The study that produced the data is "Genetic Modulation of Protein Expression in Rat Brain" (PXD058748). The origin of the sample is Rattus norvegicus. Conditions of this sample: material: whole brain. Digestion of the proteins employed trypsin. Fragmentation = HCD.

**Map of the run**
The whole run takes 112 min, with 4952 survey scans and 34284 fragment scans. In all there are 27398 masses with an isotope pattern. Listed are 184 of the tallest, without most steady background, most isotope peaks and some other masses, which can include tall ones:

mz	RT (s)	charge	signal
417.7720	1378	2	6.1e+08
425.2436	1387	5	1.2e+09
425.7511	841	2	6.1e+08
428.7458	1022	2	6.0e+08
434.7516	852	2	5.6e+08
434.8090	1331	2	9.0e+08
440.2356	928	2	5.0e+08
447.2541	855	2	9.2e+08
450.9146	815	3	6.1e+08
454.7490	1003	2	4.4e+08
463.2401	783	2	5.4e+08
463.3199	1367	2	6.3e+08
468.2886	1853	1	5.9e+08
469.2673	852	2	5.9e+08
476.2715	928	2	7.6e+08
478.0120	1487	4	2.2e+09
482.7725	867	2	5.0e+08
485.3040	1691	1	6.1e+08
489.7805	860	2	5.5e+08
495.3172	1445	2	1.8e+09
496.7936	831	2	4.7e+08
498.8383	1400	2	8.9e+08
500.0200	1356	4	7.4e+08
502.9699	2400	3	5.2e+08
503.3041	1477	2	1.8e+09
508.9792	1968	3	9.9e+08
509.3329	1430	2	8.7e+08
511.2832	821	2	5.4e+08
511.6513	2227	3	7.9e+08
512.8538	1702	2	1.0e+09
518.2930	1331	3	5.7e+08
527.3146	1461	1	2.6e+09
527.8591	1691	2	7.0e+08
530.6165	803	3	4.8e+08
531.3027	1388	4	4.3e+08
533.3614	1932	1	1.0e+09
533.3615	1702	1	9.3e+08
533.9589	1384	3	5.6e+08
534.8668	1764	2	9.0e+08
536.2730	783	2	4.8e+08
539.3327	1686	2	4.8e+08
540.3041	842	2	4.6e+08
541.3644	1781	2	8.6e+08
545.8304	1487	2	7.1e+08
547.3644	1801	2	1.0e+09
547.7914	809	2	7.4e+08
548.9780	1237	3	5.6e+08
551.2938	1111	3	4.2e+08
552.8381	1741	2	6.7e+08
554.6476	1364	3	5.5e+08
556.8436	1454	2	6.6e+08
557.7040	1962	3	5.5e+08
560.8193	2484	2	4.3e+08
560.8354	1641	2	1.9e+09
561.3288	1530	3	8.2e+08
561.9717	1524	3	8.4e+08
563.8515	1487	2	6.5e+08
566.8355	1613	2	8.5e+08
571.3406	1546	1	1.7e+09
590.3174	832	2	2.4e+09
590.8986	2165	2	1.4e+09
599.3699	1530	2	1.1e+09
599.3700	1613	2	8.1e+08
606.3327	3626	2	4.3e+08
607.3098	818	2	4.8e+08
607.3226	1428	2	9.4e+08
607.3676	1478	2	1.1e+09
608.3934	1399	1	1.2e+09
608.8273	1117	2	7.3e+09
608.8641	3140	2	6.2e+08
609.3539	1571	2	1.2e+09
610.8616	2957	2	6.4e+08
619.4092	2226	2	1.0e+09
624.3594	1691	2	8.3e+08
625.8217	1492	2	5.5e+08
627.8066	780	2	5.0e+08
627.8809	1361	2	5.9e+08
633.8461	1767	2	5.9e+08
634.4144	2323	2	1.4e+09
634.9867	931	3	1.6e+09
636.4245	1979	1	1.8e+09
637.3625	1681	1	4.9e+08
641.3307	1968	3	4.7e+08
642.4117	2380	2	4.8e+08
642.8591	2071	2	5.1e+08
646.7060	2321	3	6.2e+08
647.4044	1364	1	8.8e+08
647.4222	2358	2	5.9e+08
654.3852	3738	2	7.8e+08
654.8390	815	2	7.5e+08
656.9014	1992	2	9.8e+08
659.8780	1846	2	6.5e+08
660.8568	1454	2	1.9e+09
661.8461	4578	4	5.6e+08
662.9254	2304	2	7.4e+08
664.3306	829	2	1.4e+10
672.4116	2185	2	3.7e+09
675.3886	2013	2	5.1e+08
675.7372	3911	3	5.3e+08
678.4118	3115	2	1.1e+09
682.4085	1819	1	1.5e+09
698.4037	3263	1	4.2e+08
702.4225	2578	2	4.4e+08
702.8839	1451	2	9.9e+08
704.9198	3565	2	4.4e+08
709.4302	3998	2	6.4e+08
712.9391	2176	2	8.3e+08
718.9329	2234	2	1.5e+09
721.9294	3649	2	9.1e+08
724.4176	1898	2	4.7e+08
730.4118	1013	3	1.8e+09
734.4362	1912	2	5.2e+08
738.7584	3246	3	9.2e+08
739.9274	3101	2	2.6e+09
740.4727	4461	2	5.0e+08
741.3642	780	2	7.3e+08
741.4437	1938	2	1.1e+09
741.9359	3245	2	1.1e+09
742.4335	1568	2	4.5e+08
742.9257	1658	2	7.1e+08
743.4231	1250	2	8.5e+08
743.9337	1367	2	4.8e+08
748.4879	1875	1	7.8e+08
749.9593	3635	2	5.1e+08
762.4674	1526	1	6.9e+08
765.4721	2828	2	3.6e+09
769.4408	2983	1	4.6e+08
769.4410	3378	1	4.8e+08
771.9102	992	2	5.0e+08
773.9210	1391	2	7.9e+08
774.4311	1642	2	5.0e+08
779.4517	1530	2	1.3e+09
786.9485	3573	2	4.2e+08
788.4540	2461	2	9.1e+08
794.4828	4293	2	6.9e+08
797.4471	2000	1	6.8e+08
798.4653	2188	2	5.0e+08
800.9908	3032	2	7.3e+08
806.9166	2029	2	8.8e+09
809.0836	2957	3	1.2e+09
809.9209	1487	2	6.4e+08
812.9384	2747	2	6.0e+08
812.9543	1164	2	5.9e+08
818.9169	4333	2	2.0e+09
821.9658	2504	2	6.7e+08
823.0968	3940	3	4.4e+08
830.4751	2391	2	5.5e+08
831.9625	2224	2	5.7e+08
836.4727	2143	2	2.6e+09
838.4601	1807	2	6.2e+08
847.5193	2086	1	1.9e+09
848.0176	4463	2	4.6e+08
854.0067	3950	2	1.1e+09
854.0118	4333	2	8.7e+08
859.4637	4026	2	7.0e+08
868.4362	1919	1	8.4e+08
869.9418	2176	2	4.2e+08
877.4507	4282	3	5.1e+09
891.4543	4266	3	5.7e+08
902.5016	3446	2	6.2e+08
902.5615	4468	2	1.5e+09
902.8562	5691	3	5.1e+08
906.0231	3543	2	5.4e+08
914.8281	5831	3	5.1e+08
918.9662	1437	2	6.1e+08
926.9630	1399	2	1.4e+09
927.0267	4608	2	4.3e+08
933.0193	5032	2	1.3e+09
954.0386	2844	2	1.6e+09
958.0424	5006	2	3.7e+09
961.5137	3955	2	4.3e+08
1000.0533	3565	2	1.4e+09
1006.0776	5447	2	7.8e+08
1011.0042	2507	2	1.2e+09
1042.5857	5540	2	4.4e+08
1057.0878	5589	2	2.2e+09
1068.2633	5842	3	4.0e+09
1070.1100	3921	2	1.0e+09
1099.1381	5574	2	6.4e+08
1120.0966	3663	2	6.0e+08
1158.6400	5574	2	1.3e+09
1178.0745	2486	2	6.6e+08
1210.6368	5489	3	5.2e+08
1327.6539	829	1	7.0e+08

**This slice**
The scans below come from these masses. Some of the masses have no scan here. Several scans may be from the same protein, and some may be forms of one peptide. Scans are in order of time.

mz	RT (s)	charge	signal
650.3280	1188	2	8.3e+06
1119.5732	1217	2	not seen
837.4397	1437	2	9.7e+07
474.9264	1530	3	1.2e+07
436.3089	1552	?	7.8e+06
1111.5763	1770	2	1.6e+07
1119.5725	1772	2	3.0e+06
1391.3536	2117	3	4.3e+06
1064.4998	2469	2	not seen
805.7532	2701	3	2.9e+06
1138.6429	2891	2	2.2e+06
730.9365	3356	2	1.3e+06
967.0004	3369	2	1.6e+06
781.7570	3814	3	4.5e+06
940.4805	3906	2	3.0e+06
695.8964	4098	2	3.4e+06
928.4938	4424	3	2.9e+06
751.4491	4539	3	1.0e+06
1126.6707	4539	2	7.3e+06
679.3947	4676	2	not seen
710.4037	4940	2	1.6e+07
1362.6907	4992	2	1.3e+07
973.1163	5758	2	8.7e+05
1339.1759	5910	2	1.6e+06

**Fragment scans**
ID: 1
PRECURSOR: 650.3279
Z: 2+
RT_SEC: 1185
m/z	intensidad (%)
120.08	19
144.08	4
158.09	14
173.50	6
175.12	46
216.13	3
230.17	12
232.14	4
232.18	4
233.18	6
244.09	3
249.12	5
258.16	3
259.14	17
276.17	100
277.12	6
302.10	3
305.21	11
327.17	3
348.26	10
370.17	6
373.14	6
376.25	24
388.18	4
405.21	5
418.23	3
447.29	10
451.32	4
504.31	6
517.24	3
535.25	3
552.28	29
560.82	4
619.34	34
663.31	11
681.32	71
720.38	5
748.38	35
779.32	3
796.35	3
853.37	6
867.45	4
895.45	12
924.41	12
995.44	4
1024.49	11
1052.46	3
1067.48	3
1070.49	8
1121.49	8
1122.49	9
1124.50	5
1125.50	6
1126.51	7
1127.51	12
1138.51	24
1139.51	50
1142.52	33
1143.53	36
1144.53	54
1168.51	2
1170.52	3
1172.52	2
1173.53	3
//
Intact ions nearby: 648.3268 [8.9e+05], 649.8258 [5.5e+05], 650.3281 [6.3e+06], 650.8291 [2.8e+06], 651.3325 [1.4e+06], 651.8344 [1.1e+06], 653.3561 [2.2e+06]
Best match: [TMTpro]-AAGDEFETR
Assignment confidence: almost certain, 99%
From: Bcl2-like 2 (Bcl2l2, A0ABK0KYJ0)
Fragment annotation:
y1	175.12
y2	276.17
y3	405.21
y4	552.28
y5	681.32
y6	796.35
y7	853.37
y8	924.41
b1	376.25
b2	447.29
b3	504.31
b4	619.34
b5	748.38
b6	895.45
b7	1024.49
y1-NH3	158.09
y2-H2O	258.16
y2-NH3	259.14
y3-NH3	388.18
y4-NH3	535.25
y5-H2O	663.31
y6-NH3	779.32
a1	348.26
a5	720.38
a6	867.45
int(AGD)	244.09
int(EF-CO)	249.12
int(EF)	277.12
int(GDE)	302.10
int(AGDE)	373.14
immonium F	120.08
cleaved tag	305.21

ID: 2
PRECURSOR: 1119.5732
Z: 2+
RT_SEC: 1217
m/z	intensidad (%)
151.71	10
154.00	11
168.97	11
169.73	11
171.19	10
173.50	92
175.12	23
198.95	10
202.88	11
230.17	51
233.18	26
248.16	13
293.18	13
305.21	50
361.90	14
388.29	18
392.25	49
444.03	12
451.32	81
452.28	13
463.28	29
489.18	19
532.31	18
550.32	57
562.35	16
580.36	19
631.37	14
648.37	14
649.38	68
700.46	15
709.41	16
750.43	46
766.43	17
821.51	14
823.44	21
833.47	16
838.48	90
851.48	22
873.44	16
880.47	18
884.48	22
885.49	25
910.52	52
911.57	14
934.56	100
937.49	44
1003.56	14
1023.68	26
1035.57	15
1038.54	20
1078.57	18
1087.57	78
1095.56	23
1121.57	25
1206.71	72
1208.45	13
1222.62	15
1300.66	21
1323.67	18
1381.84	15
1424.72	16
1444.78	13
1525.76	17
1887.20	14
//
Best match: [TMTpro]-SASVTTTTM[Oxidation]TGGGGEEK[TMTpro]
Assignment confidence: almost certain, 99%
From: Aminoacyl tRNA synthetase complex-interacting multifunctional protein 1 (Aimp1, Q4G079)
Fragment annotation:
y1	451.32
y2	580.36
y4	766.43
y5	823.44
y6	880.47
y7	937.49
y8	1038.54
b1	392.25
b2	463.28
b3	550.32
b4	649.38
b5	750.43
b6	851.48
y2-H2O	562.35
y9-CH4SO	1121.57
y10-CH4SO	1222.62
y11-CH4SO	1323.67
y12-CH4SO	1424.72
y13-CH4SO	1525.76
b3-H2O	532.31
b4-H2O	631.37
b6-H2O	833.47
b8-H2O	1035.57
precursor-CH4SO 2+	1087.57
cleaved tag	305.21

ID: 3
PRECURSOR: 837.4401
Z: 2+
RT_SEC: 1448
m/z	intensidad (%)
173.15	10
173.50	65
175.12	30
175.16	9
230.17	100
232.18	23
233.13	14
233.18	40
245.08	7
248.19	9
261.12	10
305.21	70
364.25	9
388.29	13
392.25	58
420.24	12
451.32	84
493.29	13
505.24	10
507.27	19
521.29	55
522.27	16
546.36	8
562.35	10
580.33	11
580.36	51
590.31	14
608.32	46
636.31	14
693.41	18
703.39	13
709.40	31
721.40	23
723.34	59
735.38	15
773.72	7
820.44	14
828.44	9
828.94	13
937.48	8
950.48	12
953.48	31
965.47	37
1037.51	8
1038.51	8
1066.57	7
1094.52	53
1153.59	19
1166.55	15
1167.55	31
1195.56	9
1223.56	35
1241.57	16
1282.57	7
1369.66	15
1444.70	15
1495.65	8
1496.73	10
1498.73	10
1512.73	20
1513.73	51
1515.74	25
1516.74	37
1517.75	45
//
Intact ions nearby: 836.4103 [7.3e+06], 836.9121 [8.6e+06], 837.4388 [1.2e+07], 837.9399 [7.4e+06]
Best match: [TMTpro]-SESLDEEEK[TMTpro]
Assignment confidence: almost certain, 99%
From: cAMP regulated phosphoprotein 21 (Arpp21, A0A0G2JVX9)
Fragment annotation:
y1	451.32
y2	580.36
y3	709.40
y5	953.48
y6	1066.57
y7	1153.59
b1	392.25
b2	521.29
b3	608.32
b4	721.40
b6	965.47
b7	1094.52
b8	1223.56
y2-H2O	562.35
y4-H2O	820.44
b3-H2O	590.31
b4-H2O	703.39
a1	364.25
a2	493.29
a3	580.33
a4	693.41
a6	937.48
a8	1195.56
precursor-H2O 2+	828.44
int(DE)	245.08
cleaved tag	305.21
precursor-H2O 2+ isotope	828.94

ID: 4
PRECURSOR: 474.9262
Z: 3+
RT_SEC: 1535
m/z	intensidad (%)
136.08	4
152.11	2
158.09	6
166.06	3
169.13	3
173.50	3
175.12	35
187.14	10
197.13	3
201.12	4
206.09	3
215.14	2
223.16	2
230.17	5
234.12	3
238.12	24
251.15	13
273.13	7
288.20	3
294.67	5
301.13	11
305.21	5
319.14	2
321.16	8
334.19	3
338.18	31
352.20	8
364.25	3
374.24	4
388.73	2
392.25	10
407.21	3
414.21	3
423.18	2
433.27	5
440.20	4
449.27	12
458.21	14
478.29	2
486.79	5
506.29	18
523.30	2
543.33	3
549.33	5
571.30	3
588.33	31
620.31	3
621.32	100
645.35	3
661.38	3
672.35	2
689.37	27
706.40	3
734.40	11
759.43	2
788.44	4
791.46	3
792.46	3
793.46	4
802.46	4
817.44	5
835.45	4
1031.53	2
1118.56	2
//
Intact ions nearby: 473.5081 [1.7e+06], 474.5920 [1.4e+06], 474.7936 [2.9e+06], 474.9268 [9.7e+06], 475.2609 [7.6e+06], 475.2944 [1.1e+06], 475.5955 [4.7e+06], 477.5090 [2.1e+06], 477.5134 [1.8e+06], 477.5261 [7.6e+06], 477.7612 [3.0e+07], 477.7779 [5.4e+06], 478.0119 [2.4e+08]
Best match: [TMTpro]-SGGDLTLHYR
Assignment confidence: almost certain, 99%
From: WD repeat-containing protein 48 (Wdr48, A6I3Y0)
Fragment annotation:
y1	175.12
y2	338.18
y3 2+	238.12
y4	588.33
y4 2+	294.67
y5	689.37
y6	802.46
y9	1031.53
b1	392.25
b2	449.27
b3	506.29
b4	621.32
b5	734.40
b6	835.45
y1-NH3	158.09
y2-NH3	321.16
y3-NH3	458.21
y4-NH3	571.30
y5-NH3	672.35
b6-H2O	817.44
a1	364.25
a3	478.29
a5	706.40
int(LT-CO)	187.14
int(LT-H2O)	197.13
int(LT)	215.14
int(LH-CO)	223.16
int(LH)	251.15
int(HY-CO)	273.13
int(HY)	301.13
int(TLH-H2O)	334.19
int(TLH)	352.20
int(LHY)	414.21
immonium Y	136.08
cleaved tag	305.21

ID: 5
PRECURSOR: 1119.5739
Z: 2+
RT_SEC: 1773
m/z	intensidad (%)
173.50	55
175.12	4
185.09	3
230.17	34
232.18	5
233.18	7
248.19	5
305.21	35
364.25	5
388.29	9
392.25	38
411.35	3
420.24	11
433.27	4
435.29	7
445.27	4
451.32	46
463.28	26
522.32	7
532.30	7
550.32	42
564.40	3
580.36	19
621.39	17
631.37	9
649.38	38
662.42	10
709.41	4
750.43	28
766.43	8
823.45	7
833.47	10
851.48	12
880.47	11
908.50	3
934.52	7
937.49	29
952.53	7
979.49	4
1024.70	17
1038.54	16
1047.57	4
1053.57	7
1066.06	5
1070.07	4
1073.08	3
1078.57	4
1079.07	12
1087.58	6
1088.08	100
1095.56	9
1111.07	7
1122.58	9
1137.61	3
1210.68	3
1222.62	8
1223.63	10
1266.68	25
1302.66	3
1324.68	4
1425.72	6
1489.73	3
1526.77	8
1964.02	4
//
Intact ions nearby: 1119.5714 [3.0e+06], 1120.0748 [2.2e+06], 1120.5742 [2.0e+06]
The same precursor as scan 2, but 9 min later. The peaks in common include scan 2's b6, y1, y2, y4, y5, y6, y7 and y8.
Best match: [TMTpro]-SASVTTTTM[Oxidation]TGGGGEEK[TMTpro]
Assignment confidence: almost certain, 99%
From: Aminoacyl tRNA synthetase complex-interacting multifunctional protein 1 (Aimp1, Q4G079)
Fragment annotation:
y1	451.32
y2	580.36
y3	709.41
y4	766.43
y5	823.45
y6	880.47
y7	937.49
y8	1038.54
b1	392.25
b2	463.28
b3	550.32
b4	649.38
b5	750.43
b6	851.48
b7	952.53
b8	1053.57
y10-CH4SO	1222.62
b2-H2O	445.27
b3-H2O	532.30
b4-H2O	631.37
b6-H2O	833.47
b7-H2O	934.52
a1	364.25
a2	435.29
a3	522.32
a4	621.39
precursor-CH4SO 2+	1087.58
precursor-NH3 2+	1111.07
cleaved tag	305.21
y10-CH4SO isotope	1223.63

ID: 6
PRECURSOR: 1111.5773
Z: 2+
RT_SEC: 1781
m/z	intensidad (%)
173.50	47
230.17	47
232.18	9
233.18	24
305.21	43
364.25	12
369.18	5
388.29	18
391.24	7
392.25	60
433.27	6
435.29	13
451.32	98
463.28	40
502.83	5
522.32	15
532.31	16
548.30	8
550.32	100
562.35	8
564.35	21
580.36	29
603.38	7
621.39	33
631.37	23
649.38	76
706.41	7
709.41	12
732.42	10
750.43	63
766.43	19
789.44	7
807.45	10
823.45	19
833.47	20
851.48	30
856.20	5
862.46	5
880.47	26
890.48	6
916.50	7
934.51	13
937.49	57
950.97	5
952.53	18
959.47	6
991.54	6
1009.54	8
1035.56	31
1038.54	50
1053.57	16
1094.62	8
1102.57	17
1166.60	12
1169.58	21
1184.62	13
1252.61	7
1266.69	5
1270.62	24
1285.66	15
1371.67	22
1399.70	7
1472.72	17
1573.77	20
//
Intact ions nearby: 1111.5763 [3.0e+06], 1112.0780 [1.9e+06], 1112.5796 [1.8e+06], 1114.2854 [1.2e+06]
Against scan 2, the neutral mass is about 15.99 Da lighter. Recurring here: that scan's b6, y1, y2, y4, y5, y6, y7 and y8.
Best match: [TMTpro]-SASVTTTTMTGGGGEEK[TMTpro]
Assignment confidence: almost certain, 99%
From: Aminoacyl tRNA synthetase complex-interacting multifunctional protein 1 (Aimp1, Q4G079)
Fragment annotation:
y1	451.32
y2	580.36
y3	709.41
y4	766.43
y5	823.45
y6	880.47
y7	937.49
y8	1038.54
y9	1169.58
y10	1270.62
y11	1371.67
y12	1472.72
y13	1573.77
b1	392.25
b2	463.28
b3	550.32
b4	649.38
b5	750.43
b6	851.48
b7	952.53
b8	1053.57
b9	1184.62
b10	1285.66
b12	1399.70
y2-H2O	562.35
y6-H2O	862.46
y10-H2O	1252.61
b3-H2O	532.31
b4-H2O	631.37
b5-H2O	732.42
b6-H2O	833.47
b7-H2O	934.51
b8-H2O	1035.56
b9-H2O	1166.60
a1	364.25
a2	435.29
a3	522.32
a4	621.39
precursor-H2O 2+	1102.57
cleaved tag	305.21

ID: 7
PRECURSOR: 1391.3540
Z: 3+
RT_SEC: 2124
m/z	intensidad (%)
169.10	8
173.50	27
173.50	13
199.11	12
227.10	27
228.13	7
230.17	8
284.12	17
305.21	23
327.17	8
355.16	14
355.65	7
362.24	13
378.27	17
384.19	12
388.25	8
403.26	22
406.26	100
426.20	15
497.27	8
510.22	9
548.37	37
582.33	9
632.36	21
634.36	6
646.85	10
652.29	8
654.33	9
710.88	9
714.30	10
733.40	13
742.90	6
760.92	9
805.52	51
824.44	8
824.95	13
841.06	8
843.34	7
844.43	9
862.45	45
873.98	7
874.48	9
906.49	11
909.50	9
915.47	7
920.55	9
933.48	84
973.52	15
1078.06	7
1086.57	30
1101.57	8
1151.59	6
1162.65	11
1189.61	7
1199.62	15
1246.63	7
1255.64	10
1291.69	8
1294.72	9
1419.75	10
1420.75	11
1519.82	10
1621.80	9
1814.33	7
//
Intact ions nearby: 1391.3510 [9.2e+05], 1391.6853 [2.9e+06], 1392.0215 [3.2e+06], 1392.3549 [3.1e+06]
Best match: [TMTpro]-TPETEAPASQSGADEPEPEGAAVQVQENQDTRPK[TMTpro]
Assignment confidence: highly likely, 90%
From: Melanoma-associated antigen D1 (Maged2, A0A0G2K8U1)
Fragment annotation:
y2	548.37
y4	805.52
y4 2+	403.26
y5	920.55
y7	1162.65
y8	1291.69
y9	1419.75
b1	406.26
b3	632.36
b4	733.40
b5	862.45
b6	933.48
b8	1101.57
b5-H2O	844.43
b6-H2O	915.47
a1	378.27
int(AP)	169.10
int(PE-CO)	199.11
int(PE)	227.10
int(VQ)	228.13
int(PEG)	284.12
int(APAS)	327.17
int(PEGA)	355.16
int(PASQ)	384.19
int(PEGAA)	426.20
int(PEPEG)	510.22
cleaved tag	305.21
y9 isotope	1420.75

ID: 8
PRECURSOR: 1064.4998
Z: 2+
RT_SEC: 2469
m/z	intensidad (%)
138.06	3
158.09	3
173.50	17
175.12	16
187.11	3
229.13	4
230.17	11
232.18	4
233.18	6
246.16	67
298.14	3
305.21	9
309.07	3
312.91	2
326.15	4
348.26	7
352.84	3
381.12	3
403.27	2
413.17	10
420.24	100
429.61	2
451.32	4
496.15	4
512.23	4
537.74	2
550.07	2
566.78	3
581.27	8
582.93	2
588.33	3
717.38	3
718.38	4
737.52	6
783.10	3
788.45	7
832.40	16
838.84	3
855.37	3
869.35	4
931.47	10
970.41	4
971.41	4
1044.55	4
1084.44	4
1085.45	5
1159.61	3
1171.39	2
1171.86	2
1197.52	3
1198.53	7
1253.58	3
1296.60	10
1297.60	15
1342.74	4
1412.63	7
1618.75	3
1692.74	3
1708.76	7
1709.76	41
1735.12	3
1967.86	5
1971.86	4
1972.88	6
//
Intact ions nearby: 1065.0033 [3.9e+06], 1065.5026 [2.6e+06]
Best match: [TMTpro]-DPAEDVINTQC[Carbamidomethyl]GYDAR
Assignment confidence: almost certain, 99%
From: Tetraspanin-5 (Tspan5, Q68VK5)
Fragment annotation:
y1	175.12
y2	246.16
y5	581.27
y7	869.35
y8	970.41
y9	1084.44
y10	1197.52
y11	1296.60
y15	1708.76
b1	420.24
b3	588.33
b4	717.38
b5	832.40
b6	931.47
b7	1044.55
y1-NH3	158.09
y2-NH3	229.13
int(PAE)	298.14
int(C[Carbamidomethyl]GY)	381.12
int(PAED)	413.17
int(C[Carbamidomethyl]GYD)	496.15
int(PAEDV)	512.23
cleaved tag	305.21
y8 isotope	971.41
y9 isotope	1085.45
y11 isotope	1297.60

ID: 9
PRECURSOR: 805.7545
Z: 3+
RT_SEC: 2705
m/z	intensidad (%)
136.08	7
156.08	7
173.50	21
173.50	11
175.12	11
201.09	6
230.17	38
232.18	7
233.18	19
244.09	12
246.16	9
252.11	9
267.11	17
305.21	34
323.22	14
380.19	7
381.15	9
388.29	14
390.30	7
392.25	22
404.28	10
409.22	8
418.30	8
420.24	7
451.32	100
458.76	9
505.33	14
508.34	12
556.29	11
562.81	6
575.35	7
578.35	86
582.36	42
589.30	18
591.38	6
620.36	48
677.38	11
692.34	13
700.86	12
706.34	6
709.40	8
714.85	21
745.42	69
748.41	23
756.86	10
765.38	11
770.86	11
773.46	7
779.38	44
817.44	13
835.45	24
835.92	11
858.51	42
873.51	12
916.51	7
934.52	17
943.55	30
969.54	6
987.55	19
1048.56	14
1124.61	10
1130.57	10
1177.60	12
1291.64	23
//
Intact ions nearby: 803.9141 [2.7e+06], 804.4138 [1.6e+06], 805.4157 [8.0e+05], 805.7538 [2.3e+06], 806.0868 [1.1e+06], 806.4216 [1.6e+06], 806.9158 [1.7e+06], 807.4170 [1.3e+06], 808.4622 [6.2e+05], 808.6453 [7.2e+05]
Best match: [TMTpro]-SLDGASVNENHEIYMK[TMTpro]
Assignment confidence: almost certain, 99%
From: Erythrocyte membrane protein band 4.1-like 3 (Epb41l3, A6KF70)
Fragment annotation:
y1	451.32
y2	582.36
y3	745.42
y4	858.51
y5	987.55
y6	1124.61
y6 2+	562.81
b1	392.25
b2	505.33
b3	620.36
b4	677.38
b5	748.41
b6	835.45
b7	934.52
b8	1048.56
b9	1177.60
b10	1291.64
b11 2+	714.85
b12 2+	779.38
b13 2+	835.92
y5-H2O	969.54
b6-H2O	817.44
b7-H2O	916.51
b11-NH3 2+	706.34
b12-NH3 2+	770.86
int(NE)	244.09
int(NH)	252.11
int(HE)	267.11
int(HEI)	380.19
int(ENH)	381.15
immonium Y	136.08
cleaved tag	305.21

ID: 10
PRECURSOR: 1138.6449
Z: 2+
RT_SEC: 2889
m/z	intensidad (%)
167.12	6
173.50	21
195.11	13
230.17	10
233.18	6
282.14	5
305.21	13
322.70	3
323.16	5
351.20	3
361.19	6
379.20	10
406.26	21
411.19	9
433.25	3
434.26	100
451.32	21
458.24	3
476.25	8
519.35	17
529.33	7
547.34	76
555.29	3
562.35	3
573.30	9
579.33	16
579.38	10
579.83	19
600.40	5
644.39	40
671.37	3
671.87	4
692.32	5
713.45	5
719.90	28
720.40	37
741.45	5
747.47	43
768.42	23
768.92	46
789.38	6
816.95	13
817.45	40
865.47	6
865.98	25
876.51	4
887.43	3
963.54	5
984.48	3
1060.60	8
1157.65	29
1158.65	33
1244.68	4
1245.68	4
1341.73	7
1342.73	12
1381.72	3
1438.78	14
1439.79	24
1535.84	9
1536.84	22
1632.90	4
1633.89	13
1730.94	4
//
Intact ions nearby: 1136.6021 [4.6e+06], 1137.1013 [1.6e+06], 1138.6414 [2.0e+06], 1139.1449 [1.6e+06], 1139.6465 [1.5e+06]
Best match: [TMTpro]-ELPPPPPSPPSEPAQK[TMTpro]
Assignment confidence: almost certain, 99%
From: protein-tyrosine-phosphatase (Ptpn5, A0A0G2QC31)
Fragment annotation:
y1	451.32
y2	579.38
y4	747.47
y5	876.51
y6	963.54
y7	1060.60
y8	1157.65
y8 2+	579.33
y9	1244.68
y10	1341.73
y10 2+	671.37
y11	1438.78
y11 2+	719.90
y12	1535.84
y12 2+	768.42
y13	1632.90
y13 2+	816.95
y14 2+	865.47
b1	434.26
b2	547.34
b3	644.39
b4	741.45
y2-NH3	562.35
b2-H2O	529.33
a1	406.26
a2	519.35
a4	713.45
int(PP-CO)	167.12
int(PP)	195.11
int(PPS)	282.14
int(PPPS)	379.20
int(PPSE)	411.19
int(PPPPS)	476.25
int(PPPPPS)	573.30
cleaved tag	305.21
y8 2+ isotope	579.83
y10 2+ isotope	671.87
y11 2+ isotope	720.40
y8 isotope	1158.65
y9 isotope	1245.68
y11 isotope	1439.79

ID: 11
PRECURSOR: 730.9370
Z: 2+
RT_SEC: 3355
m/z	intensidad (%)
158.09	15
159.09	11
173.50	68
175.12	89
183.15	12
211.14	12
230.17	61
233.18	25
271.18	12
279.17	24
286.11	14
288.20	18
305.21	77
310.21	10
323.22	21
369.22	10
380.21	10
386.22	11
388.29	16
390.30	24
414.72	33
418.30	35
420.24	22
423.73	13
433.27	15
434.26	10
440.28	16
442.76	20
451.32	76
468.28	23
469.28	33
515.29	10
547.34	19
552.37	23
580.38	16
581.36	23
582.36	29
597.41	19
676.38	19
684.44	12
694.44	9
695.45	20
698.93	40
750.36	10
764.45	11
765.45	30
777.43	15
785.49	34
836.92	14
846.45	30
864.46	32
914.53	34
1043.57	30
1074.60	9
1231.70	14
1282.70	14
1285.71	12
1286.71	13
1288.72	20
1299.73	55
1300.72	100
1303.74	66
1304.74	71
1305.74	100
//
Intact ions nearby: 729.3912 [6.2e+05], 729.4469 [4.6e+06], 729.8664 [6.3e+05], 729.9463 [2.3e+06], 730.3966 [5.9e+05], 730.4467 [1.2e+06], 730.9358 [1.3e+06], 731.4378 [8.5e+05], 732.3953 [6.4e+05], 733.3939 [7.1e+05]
Best match: [TMTpro]-IEETSPIVLR
Assignment confidence: almost certain, 99%
From: Family with sequence similarity 78, member B (Fam78b, A0A8I6AGD7)
Fragment annotation:
y1	175.12
y2	288.20
y5	597.41
y6	684.44
y7	785.49
y8	914.53
y9	1043.57
b1	418.30
b2	547.34
b3	676.38
b4	777.43
b5	864.46
b7	1074.60
y1-NH3	158.09
y2-NH3	271.18
y5-NH3	580.38
b5-H2O	846.45
a1	390.30
int(PIV)	310.21
cleaved tag	305.21

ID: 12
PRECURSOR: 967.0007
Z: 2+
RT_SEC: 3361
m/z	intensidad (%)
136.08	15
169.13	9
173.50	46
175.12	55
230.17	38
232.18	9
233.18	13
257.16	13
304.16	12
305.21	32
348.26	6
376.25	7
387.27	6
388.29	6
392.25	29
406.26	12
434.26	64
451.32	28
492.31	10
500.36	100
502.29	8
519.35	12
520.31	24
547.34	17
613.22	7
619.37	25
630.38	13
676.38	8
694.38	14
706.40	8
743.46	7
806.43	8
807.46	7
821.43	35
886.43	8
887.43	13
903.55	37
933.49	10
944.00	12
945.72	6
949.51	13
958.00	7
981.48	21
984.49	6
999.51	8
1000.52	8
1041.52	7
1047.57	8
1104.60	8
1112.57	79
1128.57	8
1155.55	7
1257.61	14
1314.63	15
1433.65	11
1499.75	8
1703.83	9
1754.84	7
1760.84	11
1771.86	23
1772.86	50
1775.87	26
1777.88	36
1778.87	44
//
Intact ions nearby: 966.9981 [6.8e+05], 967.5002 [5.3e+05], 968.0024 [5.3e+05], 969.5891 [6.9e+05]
Best match: [TMTpro]-SQVSDYGNYDIIVR
Assignment confidence: almost certain, 99%
From: Sphingosine 1-phosphate receptor 1 (S1pr1, P48303)
Fragment annotation:
y1	175.12
y3	387.27
y4	500.36
y8	949.51
y9	1112.57
y11	1314.63
b1	392.25
b2	520.31
b3	619.37
b4	706.40
b5	821.43
b6	984.49
b7	1041.52
b8	1155.55
b10	1433.65
y2-NH3	257.16
b2-H2O	502.29
a2	492.31
precursor-H2O 2+	958.00
immonium Y	136.08
cleaved tag	305.21

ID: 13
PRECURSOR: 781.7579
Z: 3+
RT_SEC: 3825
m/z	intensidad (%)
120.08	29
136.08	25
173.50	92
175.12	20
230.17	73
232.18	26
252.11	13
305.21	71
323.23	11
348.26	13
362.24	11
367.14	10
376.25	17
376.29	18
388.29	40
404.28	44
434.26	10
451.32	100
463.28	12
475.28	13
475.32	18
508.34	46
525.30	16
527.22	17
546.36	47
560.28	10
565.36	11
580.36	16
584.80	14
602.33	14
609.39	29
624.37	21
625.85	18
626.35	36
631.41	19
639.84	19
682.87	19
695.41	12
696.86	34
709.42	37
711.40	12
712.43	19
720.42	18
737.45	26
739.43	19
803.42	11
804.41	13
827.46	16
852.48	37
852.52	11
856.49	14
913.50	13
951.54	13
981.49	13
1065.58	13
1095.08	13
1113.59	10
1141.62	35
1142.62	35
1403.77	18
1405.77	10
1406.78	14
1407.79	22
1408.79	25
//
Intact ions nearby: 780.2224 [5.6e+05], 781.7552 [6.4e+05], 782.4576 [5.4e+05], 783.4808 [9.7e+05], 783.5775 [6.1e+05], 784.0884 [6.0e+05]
Best match: [TMTpro]-VAAYFGLDHNVDQTGK[TMTpro]
Assignment confidence: almost certain, 99%
From: cAMP regulated phosphoprotein 21 (Arpp21, A0A0G2JVX9)
Fragment annotation:
y1	451.32
y2	508.34
y3	609.39
y4	737.45
y5	852.48
y6	951.54
y7	1065.58
b1	404.28
b2	475.32
b3	546.36
b4	709.42
b5	856.49
b6	913.50
b8	1141.62
b9 2+	639.84
b10 2+	696.86
y4-NH3	720.42
a1	376.29
int(HN)	252.11
int(DHN)	367.14
immonium F	120.08
immonium Y	136.08
cleaved tag	305.21
b8 isotope	1142.62

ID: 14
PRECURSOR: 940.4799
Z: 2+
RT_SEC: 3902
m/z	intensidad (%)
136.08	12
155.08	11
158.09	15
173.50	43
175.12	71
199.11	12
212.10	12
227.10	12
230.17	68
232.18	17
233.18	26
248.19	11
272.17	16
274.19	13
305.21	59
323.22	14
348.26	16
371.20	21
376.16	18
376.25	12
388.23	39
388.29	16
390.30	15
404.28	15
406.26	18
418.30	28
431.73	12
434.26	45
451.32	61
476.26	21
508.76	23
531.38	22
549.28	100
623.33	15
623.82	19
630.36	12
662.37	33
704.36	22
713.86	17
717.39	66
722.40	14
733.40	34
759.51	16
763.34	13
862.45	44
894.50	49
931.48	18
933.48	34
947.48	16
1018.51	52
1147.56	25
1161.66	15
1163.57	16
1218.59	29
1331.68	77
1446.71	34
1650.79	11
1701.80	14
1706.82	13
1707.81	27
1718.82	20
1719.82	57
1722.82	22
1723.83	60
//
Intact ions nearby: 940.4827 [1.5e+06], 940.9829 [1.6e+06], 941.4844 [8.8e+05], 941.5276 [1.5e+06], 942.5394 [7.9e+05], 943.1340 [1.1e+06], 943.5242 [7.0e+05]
Best match: [TMTpro]-EDLAEATESLENVR
Assignment confidence: almost certain, 99%
From: Calcium uniporter protein (Mcub, A6HVQ8)
Fragment annotation:
y1	175.12
y2	274.19
y3	388.23
y5	630.36
y6	717.39
y8	947.48
y9	1018.51
y10	1147.56
y11	1218.59
y12	1331.68
y13	1446.71
b1	434.26
b2	549.28
b3	662.37
b4	733.40
b5	862.45
b6	933.48
b8	1163.57
y1-NH3	158.09
y3-NH3	371.20
a1	406.26
precursor-H2O 2+	931.48
cleaved tag	305.21

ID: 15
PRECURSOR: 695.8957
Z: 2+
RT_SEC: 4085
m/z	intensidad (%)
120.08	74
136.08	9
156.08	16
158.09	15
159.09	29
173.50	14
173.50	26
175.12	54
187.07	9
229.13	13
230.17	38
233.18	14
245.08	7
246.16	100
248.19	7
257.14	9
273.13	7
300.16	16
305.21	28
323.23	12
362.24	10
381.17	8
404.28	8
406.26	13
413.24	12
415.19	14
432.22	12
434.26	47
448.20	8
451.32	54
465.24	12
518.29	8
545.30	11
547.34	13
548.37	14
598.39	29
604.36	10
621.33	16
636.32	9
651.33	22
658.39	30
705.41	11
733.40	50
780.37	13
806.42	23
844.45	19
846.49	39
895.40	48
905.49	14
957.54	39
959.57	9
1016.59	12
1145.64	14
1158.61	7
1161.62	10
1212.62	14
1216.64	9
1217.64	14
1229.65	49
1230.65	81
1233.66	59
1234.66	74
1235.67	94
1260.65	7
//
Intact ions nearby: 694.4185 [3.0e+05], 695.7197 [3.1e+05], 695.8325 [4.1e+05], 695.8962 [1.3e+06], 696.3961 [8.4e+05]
Best match: [TMTpro]-ELGELLGEAR
Assignment confidence: almost certain, 99%
From: PDIP1 (Kctd13, A6I9J0)
Fragment annotation:
y1	175.12
y2	246.16
y4	432.22
y5	545.30
y6	658.39
y8	844.45
y9	957.54
b1	434.26
b2	547.34
b3	604.36
b4	733.40
b5	846.49
b6	959.57
b7	1016.59
b8	1145.64
y1-NH3	158.09
y2-NH3	229.13
y4-NH3	415.19
a1	406.26
a4	705.41
int(LGE)	300.16
int(LGEL)	413.24
cleaved tag	305.21

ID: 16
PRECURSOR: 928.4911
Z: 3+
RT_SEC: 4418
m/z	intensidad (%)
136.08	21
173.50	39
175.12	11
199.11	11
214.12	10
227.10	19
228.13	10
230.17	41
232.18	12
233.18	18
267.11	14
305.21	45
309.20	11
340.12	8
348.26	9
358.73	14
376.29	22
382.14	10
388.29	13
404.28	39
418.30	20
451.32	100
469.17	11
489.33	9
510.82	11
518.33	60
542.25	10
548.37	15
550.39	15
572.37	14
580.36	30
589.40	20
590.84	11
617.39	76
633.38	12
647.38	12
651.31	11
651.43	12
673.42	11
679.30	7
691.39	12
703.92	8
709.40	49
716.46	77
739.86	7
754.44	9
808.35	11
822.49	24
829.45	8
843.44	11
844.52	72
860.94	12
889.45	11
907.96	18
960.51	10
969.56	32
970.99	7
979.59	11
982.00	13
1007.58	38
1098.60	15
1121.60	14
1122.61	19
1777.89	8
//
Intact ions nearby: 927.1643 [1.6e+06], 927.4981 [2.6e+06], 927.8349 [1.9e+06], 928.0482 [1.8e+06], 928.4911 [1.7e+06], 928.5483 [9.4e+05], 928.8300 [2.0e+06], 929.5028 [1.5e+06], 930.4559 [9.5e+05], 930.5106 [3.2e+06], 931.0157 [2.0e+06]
Best match: [TMTpro]-VNVVQYPELSDHEFIEEK[TMTpro]
Assignment confidence: highly likely, 90%
From: Anaphase-promoting complex subunit 1 (Anapc1, A6HQ36)
Fragment annotation:
y1	451.32
y2	580.36
y3	709.40
y4	822.49
y5	969.56
y6	1098.60
b1	404.28
b2	518.33
b3	617.39
b4	716.46
b5	844.52
b6	1007.58
b12 2+	843.44
b13 2+	907.96
y3-H2O	691.39
a1	376.29
a3	589.40
a6	979.59
int(PE-CO)	199.11
int(NV)	214.12
int(PE)	227.10
int(VQ)	228.13
int(HE)	267.11
int(SDH)	340.12
int(DHE)	382.14
int(SDHE)	469.17
int(PELSD)	542.25
int(PELSDH)	679.30
immonium Y	136.08
cleaved tag	305.21

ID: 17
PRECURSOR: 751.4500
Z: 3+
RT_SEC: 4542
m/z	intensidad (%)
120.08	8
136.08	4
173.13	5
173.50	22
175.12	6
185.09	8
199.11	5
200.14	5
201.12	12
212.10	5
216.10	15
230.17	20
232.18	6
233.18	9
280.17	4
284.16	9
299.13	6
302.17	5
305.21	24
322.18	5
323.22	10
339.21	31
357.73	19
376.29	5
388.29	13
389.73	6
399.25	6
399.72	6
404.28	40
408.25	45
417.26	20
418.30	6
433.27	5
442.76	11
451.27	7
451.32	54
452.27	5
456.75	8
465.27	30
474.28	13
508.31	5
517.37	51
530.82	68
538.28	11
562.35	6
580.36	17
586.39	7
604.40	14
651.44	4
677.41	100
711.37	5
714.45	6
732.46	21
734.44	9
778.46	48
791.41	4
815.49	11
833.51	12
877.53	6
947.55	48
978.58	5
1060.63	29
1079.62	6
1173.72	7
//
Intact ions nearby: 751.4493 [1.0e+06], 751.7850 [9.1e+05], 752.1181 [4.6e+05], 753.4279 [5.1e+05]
Best match: [TMTpro]-VISQTNLITTVTPEK[TMTpro]
Assignment confidence: almost certain, 99%
From: Erythrocyte membrane protein band 4.1-like 3 (Epb41l3, A6KF70)
Fragment annotation:
y1	451.32
y2	580.36
y3	677.41
y3 2+	339.21
y4	778.46
y4 2+	389.73
y5	877.53
y6	978.58
y7	1079.62
b1	404.28
b2	517.37
b3	604.40
b4	732.46
b5	833.51
b6	947.55
b7	1060.63
b8	1173.72
y2-H2O	562.35
b3-H2O	586.39
b4-H2O	714.45
b5-H2O	815.49
a1	376.29
int(IS-CO)	173.13
int(TP)	199.11
int(IS)	201.12
int(SQ)	216.10
int(TTV-H2O)	284.16
int(TTV)	302.17
cleaved tag	305.21

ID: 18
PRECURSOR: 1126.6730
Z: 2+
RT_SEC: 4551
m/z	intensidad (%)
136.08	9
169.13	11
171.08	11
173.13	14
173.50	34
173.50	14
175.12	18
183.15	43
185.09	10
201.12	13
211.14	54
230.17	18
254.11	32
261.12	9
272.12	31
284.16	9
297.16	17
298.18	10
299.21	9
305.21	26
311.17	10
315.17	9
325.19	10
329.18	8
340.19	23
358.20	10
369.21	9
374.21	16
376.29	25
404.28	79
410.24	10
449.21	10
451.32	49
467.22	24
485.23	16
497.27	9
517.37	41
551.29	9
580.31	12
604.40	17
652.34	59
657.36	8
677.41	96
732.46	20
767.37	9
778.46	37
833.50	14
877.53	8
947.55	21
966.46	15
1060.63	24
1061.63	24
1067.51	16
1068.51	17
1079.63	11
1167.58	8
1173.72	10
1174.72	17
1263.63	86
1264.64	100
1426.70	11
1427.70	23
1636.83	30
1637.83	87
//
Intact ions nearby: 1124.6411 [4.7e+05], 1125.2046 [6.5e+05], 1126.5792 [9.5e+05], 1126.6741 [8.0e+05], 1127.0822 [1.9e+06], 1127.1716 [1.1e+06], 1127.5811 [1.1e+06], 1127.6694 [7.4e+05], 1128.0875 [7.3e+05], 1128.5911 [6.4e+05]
Same neutral mass as scan 17, at another charge and at about the same time. Recurring here: that scan's b6, b7, b8, y1, y3, y4, y5 and y7.
Best match: [TMTpro]-VISQTNLITTVTPEK[TMTpro]
Assignment confidence: almost certain, 99%
From: Erythrocyte membrane protein band 4.1-like 3 (Epb41l3, A6KF70)
Fragment annotation:
y1	451.32
y3	677.41
y4	778.46
y5	877.53
y7	1079.63
b1	404.28
b2	517.37
b3	604.40
b4	732.46
b5	833.50
b6	947.55
b7	1060.63
b8	1173.72
a1	376.29
int(VTP)	298.18
int(ISQ-H2O)	311.17
int(ISQ)	329.18
cleaved tag	305.21
b7 isotope	1061.63

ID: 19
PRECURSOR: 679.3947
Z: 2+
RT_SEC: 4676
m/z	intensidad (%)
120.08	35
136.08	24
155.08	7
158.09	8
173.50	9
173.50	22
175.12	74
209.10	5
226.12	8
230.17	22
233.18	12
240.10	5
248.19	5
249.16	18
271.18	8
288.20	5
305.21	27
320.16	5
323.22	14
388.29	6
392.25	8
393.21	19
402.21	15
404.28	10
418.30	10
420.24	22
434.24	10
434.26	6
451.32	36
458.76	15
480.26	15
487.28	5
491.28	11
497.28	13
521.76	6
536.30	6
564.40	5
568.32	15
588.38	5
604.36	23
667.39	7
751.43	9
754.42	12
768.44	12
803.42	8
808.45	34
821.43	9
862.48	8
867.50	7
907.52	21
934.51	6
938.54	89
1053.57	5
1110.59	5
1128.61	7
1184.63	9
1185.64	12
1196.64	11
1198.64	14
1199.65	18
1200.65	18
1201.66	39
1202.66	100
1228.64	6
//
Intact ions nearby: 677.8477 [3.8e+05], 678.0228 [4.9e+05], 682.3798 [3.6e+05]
Best match: [TMTpro]-DALFGVYIR
Assignment confidence: almost certain, 99%
From: Teneurin-2 (Tenm2, Q9R1K2)
Fragment annotation:
y1	175.12
y2	288.20
y6	754.42
y7	867.50
y7 2+	434.26
y8	938.54
b1	420.24
b2	491.28
b3	604.36
b4	751.43
b5	808.45
b6	907.52
y1-NH3	158.09
y2-NH3	271.18
y3-NH3	434.24
a1	392.25
int(GVY)	320.16
immonium F	120.08
immonium Y	136.08
cleaved tag	305.21

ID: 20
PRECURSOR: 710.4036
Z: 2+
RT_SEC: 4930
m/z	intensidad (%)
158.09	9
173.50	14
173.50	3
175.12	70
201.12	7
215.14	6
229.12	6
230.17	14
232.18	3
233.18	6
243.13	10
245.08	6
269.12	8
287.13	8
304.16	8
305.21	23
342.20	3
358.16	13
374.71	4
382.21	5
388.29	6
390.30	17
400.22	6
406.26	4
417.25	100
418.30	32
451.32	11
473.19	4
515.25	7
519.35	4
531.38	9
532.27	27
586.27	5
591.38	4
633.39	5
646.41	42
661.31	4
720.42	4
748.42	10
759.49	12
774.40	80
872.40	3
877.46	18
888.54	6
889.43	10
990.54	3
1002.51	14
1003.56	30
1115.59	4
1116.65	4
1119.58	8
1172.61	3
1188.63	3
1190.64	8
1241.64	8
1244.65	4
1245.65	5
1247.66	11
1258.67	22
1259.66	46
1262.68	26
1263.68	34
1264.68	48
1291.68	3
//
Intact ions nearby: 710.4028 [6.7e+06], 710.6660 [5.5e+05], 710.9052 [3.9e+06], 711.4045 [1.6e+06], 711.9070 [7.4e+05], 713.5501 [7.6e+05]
Best match: [TMTpro]-ILDLEDLER
Assignment confidence: almost certain, 99%
From: Disheveled-associated activator of morphogenesis 1 (Daam1, A0A8I6GM04)
Fragment annotation:
y1	175.12
y2	304.16
y3	417.25
y4	532.27
y5	661.31
y6	774.40
y7	889.43
y8	1002.51
b1	418.30
b2	531.38
b3	646.41
b4	759.49
b5	888.54
b6	1003.56
b7	1116.65
y1-NH3	158.09
y2-NH3	287.13
y3-NH3	400.22
y4-NH3	515.25
y7-NH3	872.40
a1	390.30
int(LD-CO)	201.12
int(LE-CO)	215.14
int(LD)	229.12
int(LE)	243.13
int(ED)	245.08
int(LDL)	342.20
int(DLE)	358.16
int(DLED)	473.19
cleaved tag	305.21

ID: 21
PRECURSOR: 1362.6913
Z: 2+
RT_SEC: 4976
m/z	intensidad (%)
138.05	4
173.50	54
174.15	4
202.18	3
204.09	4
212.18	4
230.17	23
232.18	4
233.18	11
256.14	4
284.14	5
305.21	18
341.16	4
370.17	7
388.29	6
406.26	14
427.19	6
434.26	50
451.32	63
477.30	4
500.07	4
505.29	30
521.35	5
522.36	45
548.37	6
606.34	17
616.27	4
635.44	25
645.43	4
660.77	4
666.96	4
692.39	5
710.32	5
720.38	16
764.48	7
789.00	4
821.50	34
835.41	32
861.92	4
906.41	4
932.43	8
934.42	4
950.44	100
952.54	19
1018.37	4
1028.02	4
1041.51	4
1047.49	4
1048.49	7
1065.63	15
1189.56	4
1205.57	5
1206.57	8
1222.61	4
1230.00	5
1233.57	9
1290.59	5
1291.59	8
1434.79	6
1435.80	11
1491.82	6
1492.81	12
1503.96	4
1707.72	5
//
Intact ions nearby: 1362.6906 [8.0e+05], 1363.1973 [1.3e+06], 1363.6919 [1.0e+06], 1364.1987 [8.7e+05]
Best match: [TMTpro]-EATNDDPWGPSGQLMGEIAK[TMTpro]
Assignment confidence: almost certain, 99%
From: Clathrin interactor 1 (Clint1, A0A0G2JW94)
Fragment annotation:
y1	451.32
y2	522.36
y3	635.44
y4	764.48
y5	821.50
y6	952.54
y7	1065.63
y11	1434.79
y12	1491.82
b1	434.26
b2	505.29
b3	606.34
b4	720.38
b5	835.41
b6	950.44
b7	1047.49
b8	1233.57
b9	1290.59
b6-H2O	932.43
a1	406.26
a2	477.30
a4	692.39
a8	1205.57
int(PW-CO)	256.14
int(PW)	284.14
int(PWG)	341.16
int(PSGQ)	370.17
cleaved tag	305.21
y11 isotope	1435.80

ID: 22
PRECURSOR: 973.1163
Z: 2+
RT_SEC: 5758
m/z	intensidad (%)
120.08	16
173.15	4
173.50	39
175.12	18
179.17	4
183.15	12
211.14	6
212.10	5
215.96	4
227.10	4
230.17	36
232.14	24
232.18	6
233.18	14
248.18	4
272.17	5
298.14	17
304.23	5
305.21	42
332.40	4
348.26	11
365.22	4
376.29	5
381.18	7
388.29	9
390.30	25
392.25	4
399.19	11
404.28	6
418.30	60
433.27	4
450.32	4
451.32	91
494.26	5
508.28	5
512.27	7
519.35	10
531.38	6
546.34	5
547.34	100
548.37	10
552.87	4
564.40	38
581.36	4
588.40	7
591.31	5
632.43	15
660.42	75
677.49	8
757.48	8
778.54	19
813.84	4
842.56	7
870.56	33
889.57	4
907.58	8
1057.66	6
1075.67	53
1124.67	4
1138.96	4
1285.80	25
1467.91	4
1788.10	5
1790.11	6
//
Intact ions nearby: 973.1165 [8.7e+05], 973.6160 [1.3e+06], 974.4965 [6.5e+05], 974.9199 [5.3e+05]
Best match: [TMTpro]-LELPLPAETILK[TMTpro]
Assignment confidence: almost certain, 99%
From: Ankyrin repeat domain 33B (Ankrd33b, D3ZTU7)
Fragment annotation:
y1	451.32
y2	564.40
y3	677.49
y4	778.54
y5	907.58
y7	1075.67
y9	1285.80
b1	418.30
b2	547.34
b3	660.42
b4	757.48
b5	870.56
y5-H2O	889.57
y7-H2O	1057.66
a1	390.30
a2	519.35
a3	632.43
a5	842.56
int(LP-CO)	183.15
int(LP)	211.14
int(PAE)	298.14
int(PAET)	399.19
int(PLPAE)	508.28
int(PAETI)	512.27
cleaved tag	305.21

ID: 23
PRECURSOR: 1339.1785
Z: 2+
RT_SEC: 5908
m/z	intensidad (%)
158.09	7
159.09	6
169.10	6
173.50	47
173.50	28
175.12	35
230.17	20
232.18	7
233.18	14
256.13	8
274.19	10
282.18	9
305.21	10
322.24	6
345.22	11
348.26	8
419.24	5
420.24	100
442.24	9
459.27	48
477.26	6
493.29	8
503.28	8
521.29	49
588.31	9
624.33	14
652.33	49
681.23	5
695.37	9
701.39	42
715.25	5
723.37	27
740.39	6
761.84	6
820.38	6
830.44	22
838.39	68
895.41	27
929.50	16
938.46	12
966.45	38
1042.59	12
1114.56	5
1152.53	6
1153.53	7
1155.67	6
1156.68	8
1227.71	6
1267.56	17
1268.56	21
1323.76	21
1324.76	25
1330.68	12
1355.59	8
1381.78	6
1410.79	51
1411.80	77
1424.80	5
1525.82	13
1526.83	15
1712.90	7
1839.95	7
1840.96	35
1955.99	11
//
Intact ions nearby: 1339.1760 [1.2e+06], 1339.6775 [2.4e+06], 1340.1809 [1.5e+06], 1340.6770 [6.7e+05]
Best match: [TMTpro]-DTMADGAWDSPALLVELENAVR
Assignment confidence: almost certain, 99%
From: Neuronal pentraxin receptor (Nptxr, O35764)
Fragment annotation:
y1	175.12
y2	274.19
y3	345.22
y4	459.27
y5	588.31
y6	701.39
y7	830.44
y8	929.50
y9	1042.59
y10	1155.67
y12	1323.76
y13	1410.79
y14	1525.82
y17	1839.95
b1	420.24
b2	521.29
b3	652.33
b4	723.37
b5	838.39
b6	895.41
b7	966.45
b8	1152.53
b9	1267.56
y1-NH3	158.09
y4-NH3	442.24
b2-H2O	503.28
b5-H2O	820.38
a2	493.29
a3	624.33
a4	695.37
a7	938.46
int(PA)	169.10
int(SPA)	256.13
int(PAL)	282.18
immonium W	159.09
cleaved tag	305.21
b8 isotope	1153.53
y10 isotope	1156.68
b9 isotope	1268.56
y12 isotope	1324.76
y13 isotope	1411.80
y14 isotope	1526.83

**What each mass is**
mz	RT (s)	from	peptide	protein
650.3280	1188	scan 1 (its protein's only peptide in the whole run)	[TMTpro]-AAGDEFETR	Bcl2l2 (rests on one peptide)
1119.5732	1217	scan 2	[TMTpro]-SASVTTTTM[Oxidation]TGGGGEEK[TMTpro]	Aimp1
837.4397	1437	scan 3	[TMTpro]-SESLDEEEK[TMTpro]	Arpp21
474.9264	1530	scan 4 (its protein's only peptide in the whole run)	[TMTpro]-SGGDLTLHYR	Wdr48 (rests on one peptide)
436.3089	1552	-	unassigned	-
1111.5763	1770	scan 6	[TMTpro]-SASVTTTTMTGGGGEEK[TMTpro]	Aimp1
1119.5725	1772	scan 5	[TMTpro]-SASVTTTTM[Oxidation]TGGGGEEK[TMTpro]	Aimp1
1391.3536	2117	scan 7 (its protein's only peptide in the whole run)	[TMTpro]-TPETEAPASQSGADEPEPEGAAVQVQENQDTRPK[TMTpro]	Maged2 (rests on one peptide)
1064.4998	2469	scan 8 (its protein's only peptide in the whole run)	[TMTpro]-DPAEDVINTQC[Carbamidomethyl]GYDAR	Tspan5 (rests on one peptide)
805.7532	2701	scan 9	[TMTpro]-SLDGASVNENHEIYMK[TMTpro]	Epb41l3
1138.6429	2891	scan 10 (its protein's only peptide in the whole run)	[TMTpro]-ELPPPPPSPPSEPAQK[TMTpro]	Ptpn5 (rests on one peptide)
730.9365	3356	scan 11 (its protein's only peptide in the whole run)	[TMTpro]-IEETSPIVLR	Fam78b (rests on one peptide)
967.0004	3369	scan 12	[TMTpro]-SQVSDYGNYDIIVR	S1pr1
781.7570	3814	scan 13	[TMTpro]-VAAYFGLDHNVDQTGK[TMTpro]	Arpp21
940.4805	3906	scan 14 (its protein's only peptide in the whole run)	[TMTpro]-EDLAEATESLENVR	Mcub (rests on one peptide)
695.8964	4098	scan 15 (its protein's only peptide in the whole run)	[TMTpro]-ELGELLGEAR	Kctd13 (rests on one peptide)
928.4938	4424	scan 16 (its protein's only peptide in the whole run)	[TMTpro]-VNVVQYPELSDHEFIEEK[TMTpro]	Anapc1 (rests on one peptide)
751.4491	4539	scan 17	[TMTpro]-VISQTNLITTVTPEK[TMTpro]	Epb41l3
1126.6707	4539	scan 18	[TMTpro]-VISQTNLITTVTPEK[TMTpro]	Epb41l3
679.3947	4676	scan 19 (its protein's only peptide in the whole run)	[TMTpro]-DALFGVYIR	Tenm2 (rests on one peptide)
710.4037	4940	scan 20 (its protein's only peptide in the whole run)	[TMTpro]-ILDLEDLER	Daam1 (rests on one peptide)
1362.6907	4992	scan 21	[TMTpro]-EATNDDPWGPSGQLMGEIAK[TMTpro]	Clint1
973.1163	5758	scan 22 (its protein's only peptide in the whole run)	[TMTpro]-LELPLPAETILK[TMTpro]	Ankrd33b (rests on one peptide)
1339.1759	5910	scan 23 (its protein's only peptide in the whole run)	[TMTpro]-DTMADGAWDSPALLVELENAVR	Nptxr (rests on one peptide)

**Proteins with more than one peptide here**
- Scans 3 and 13: 2 peptides of cAMP regulated phosphoprotein 21 (Arpp21, A0A0G2JVX9). These scans cover residues 30-38 and 201-216 of its 844 residues.
- Scans 9, 17 and 18: 2 peptides of Erythrocyte membrane protein band 4.1-like 3 (Epb41l3, A6KF70). These scans cover residues 446-461 and 479-493 of its 1105 residues.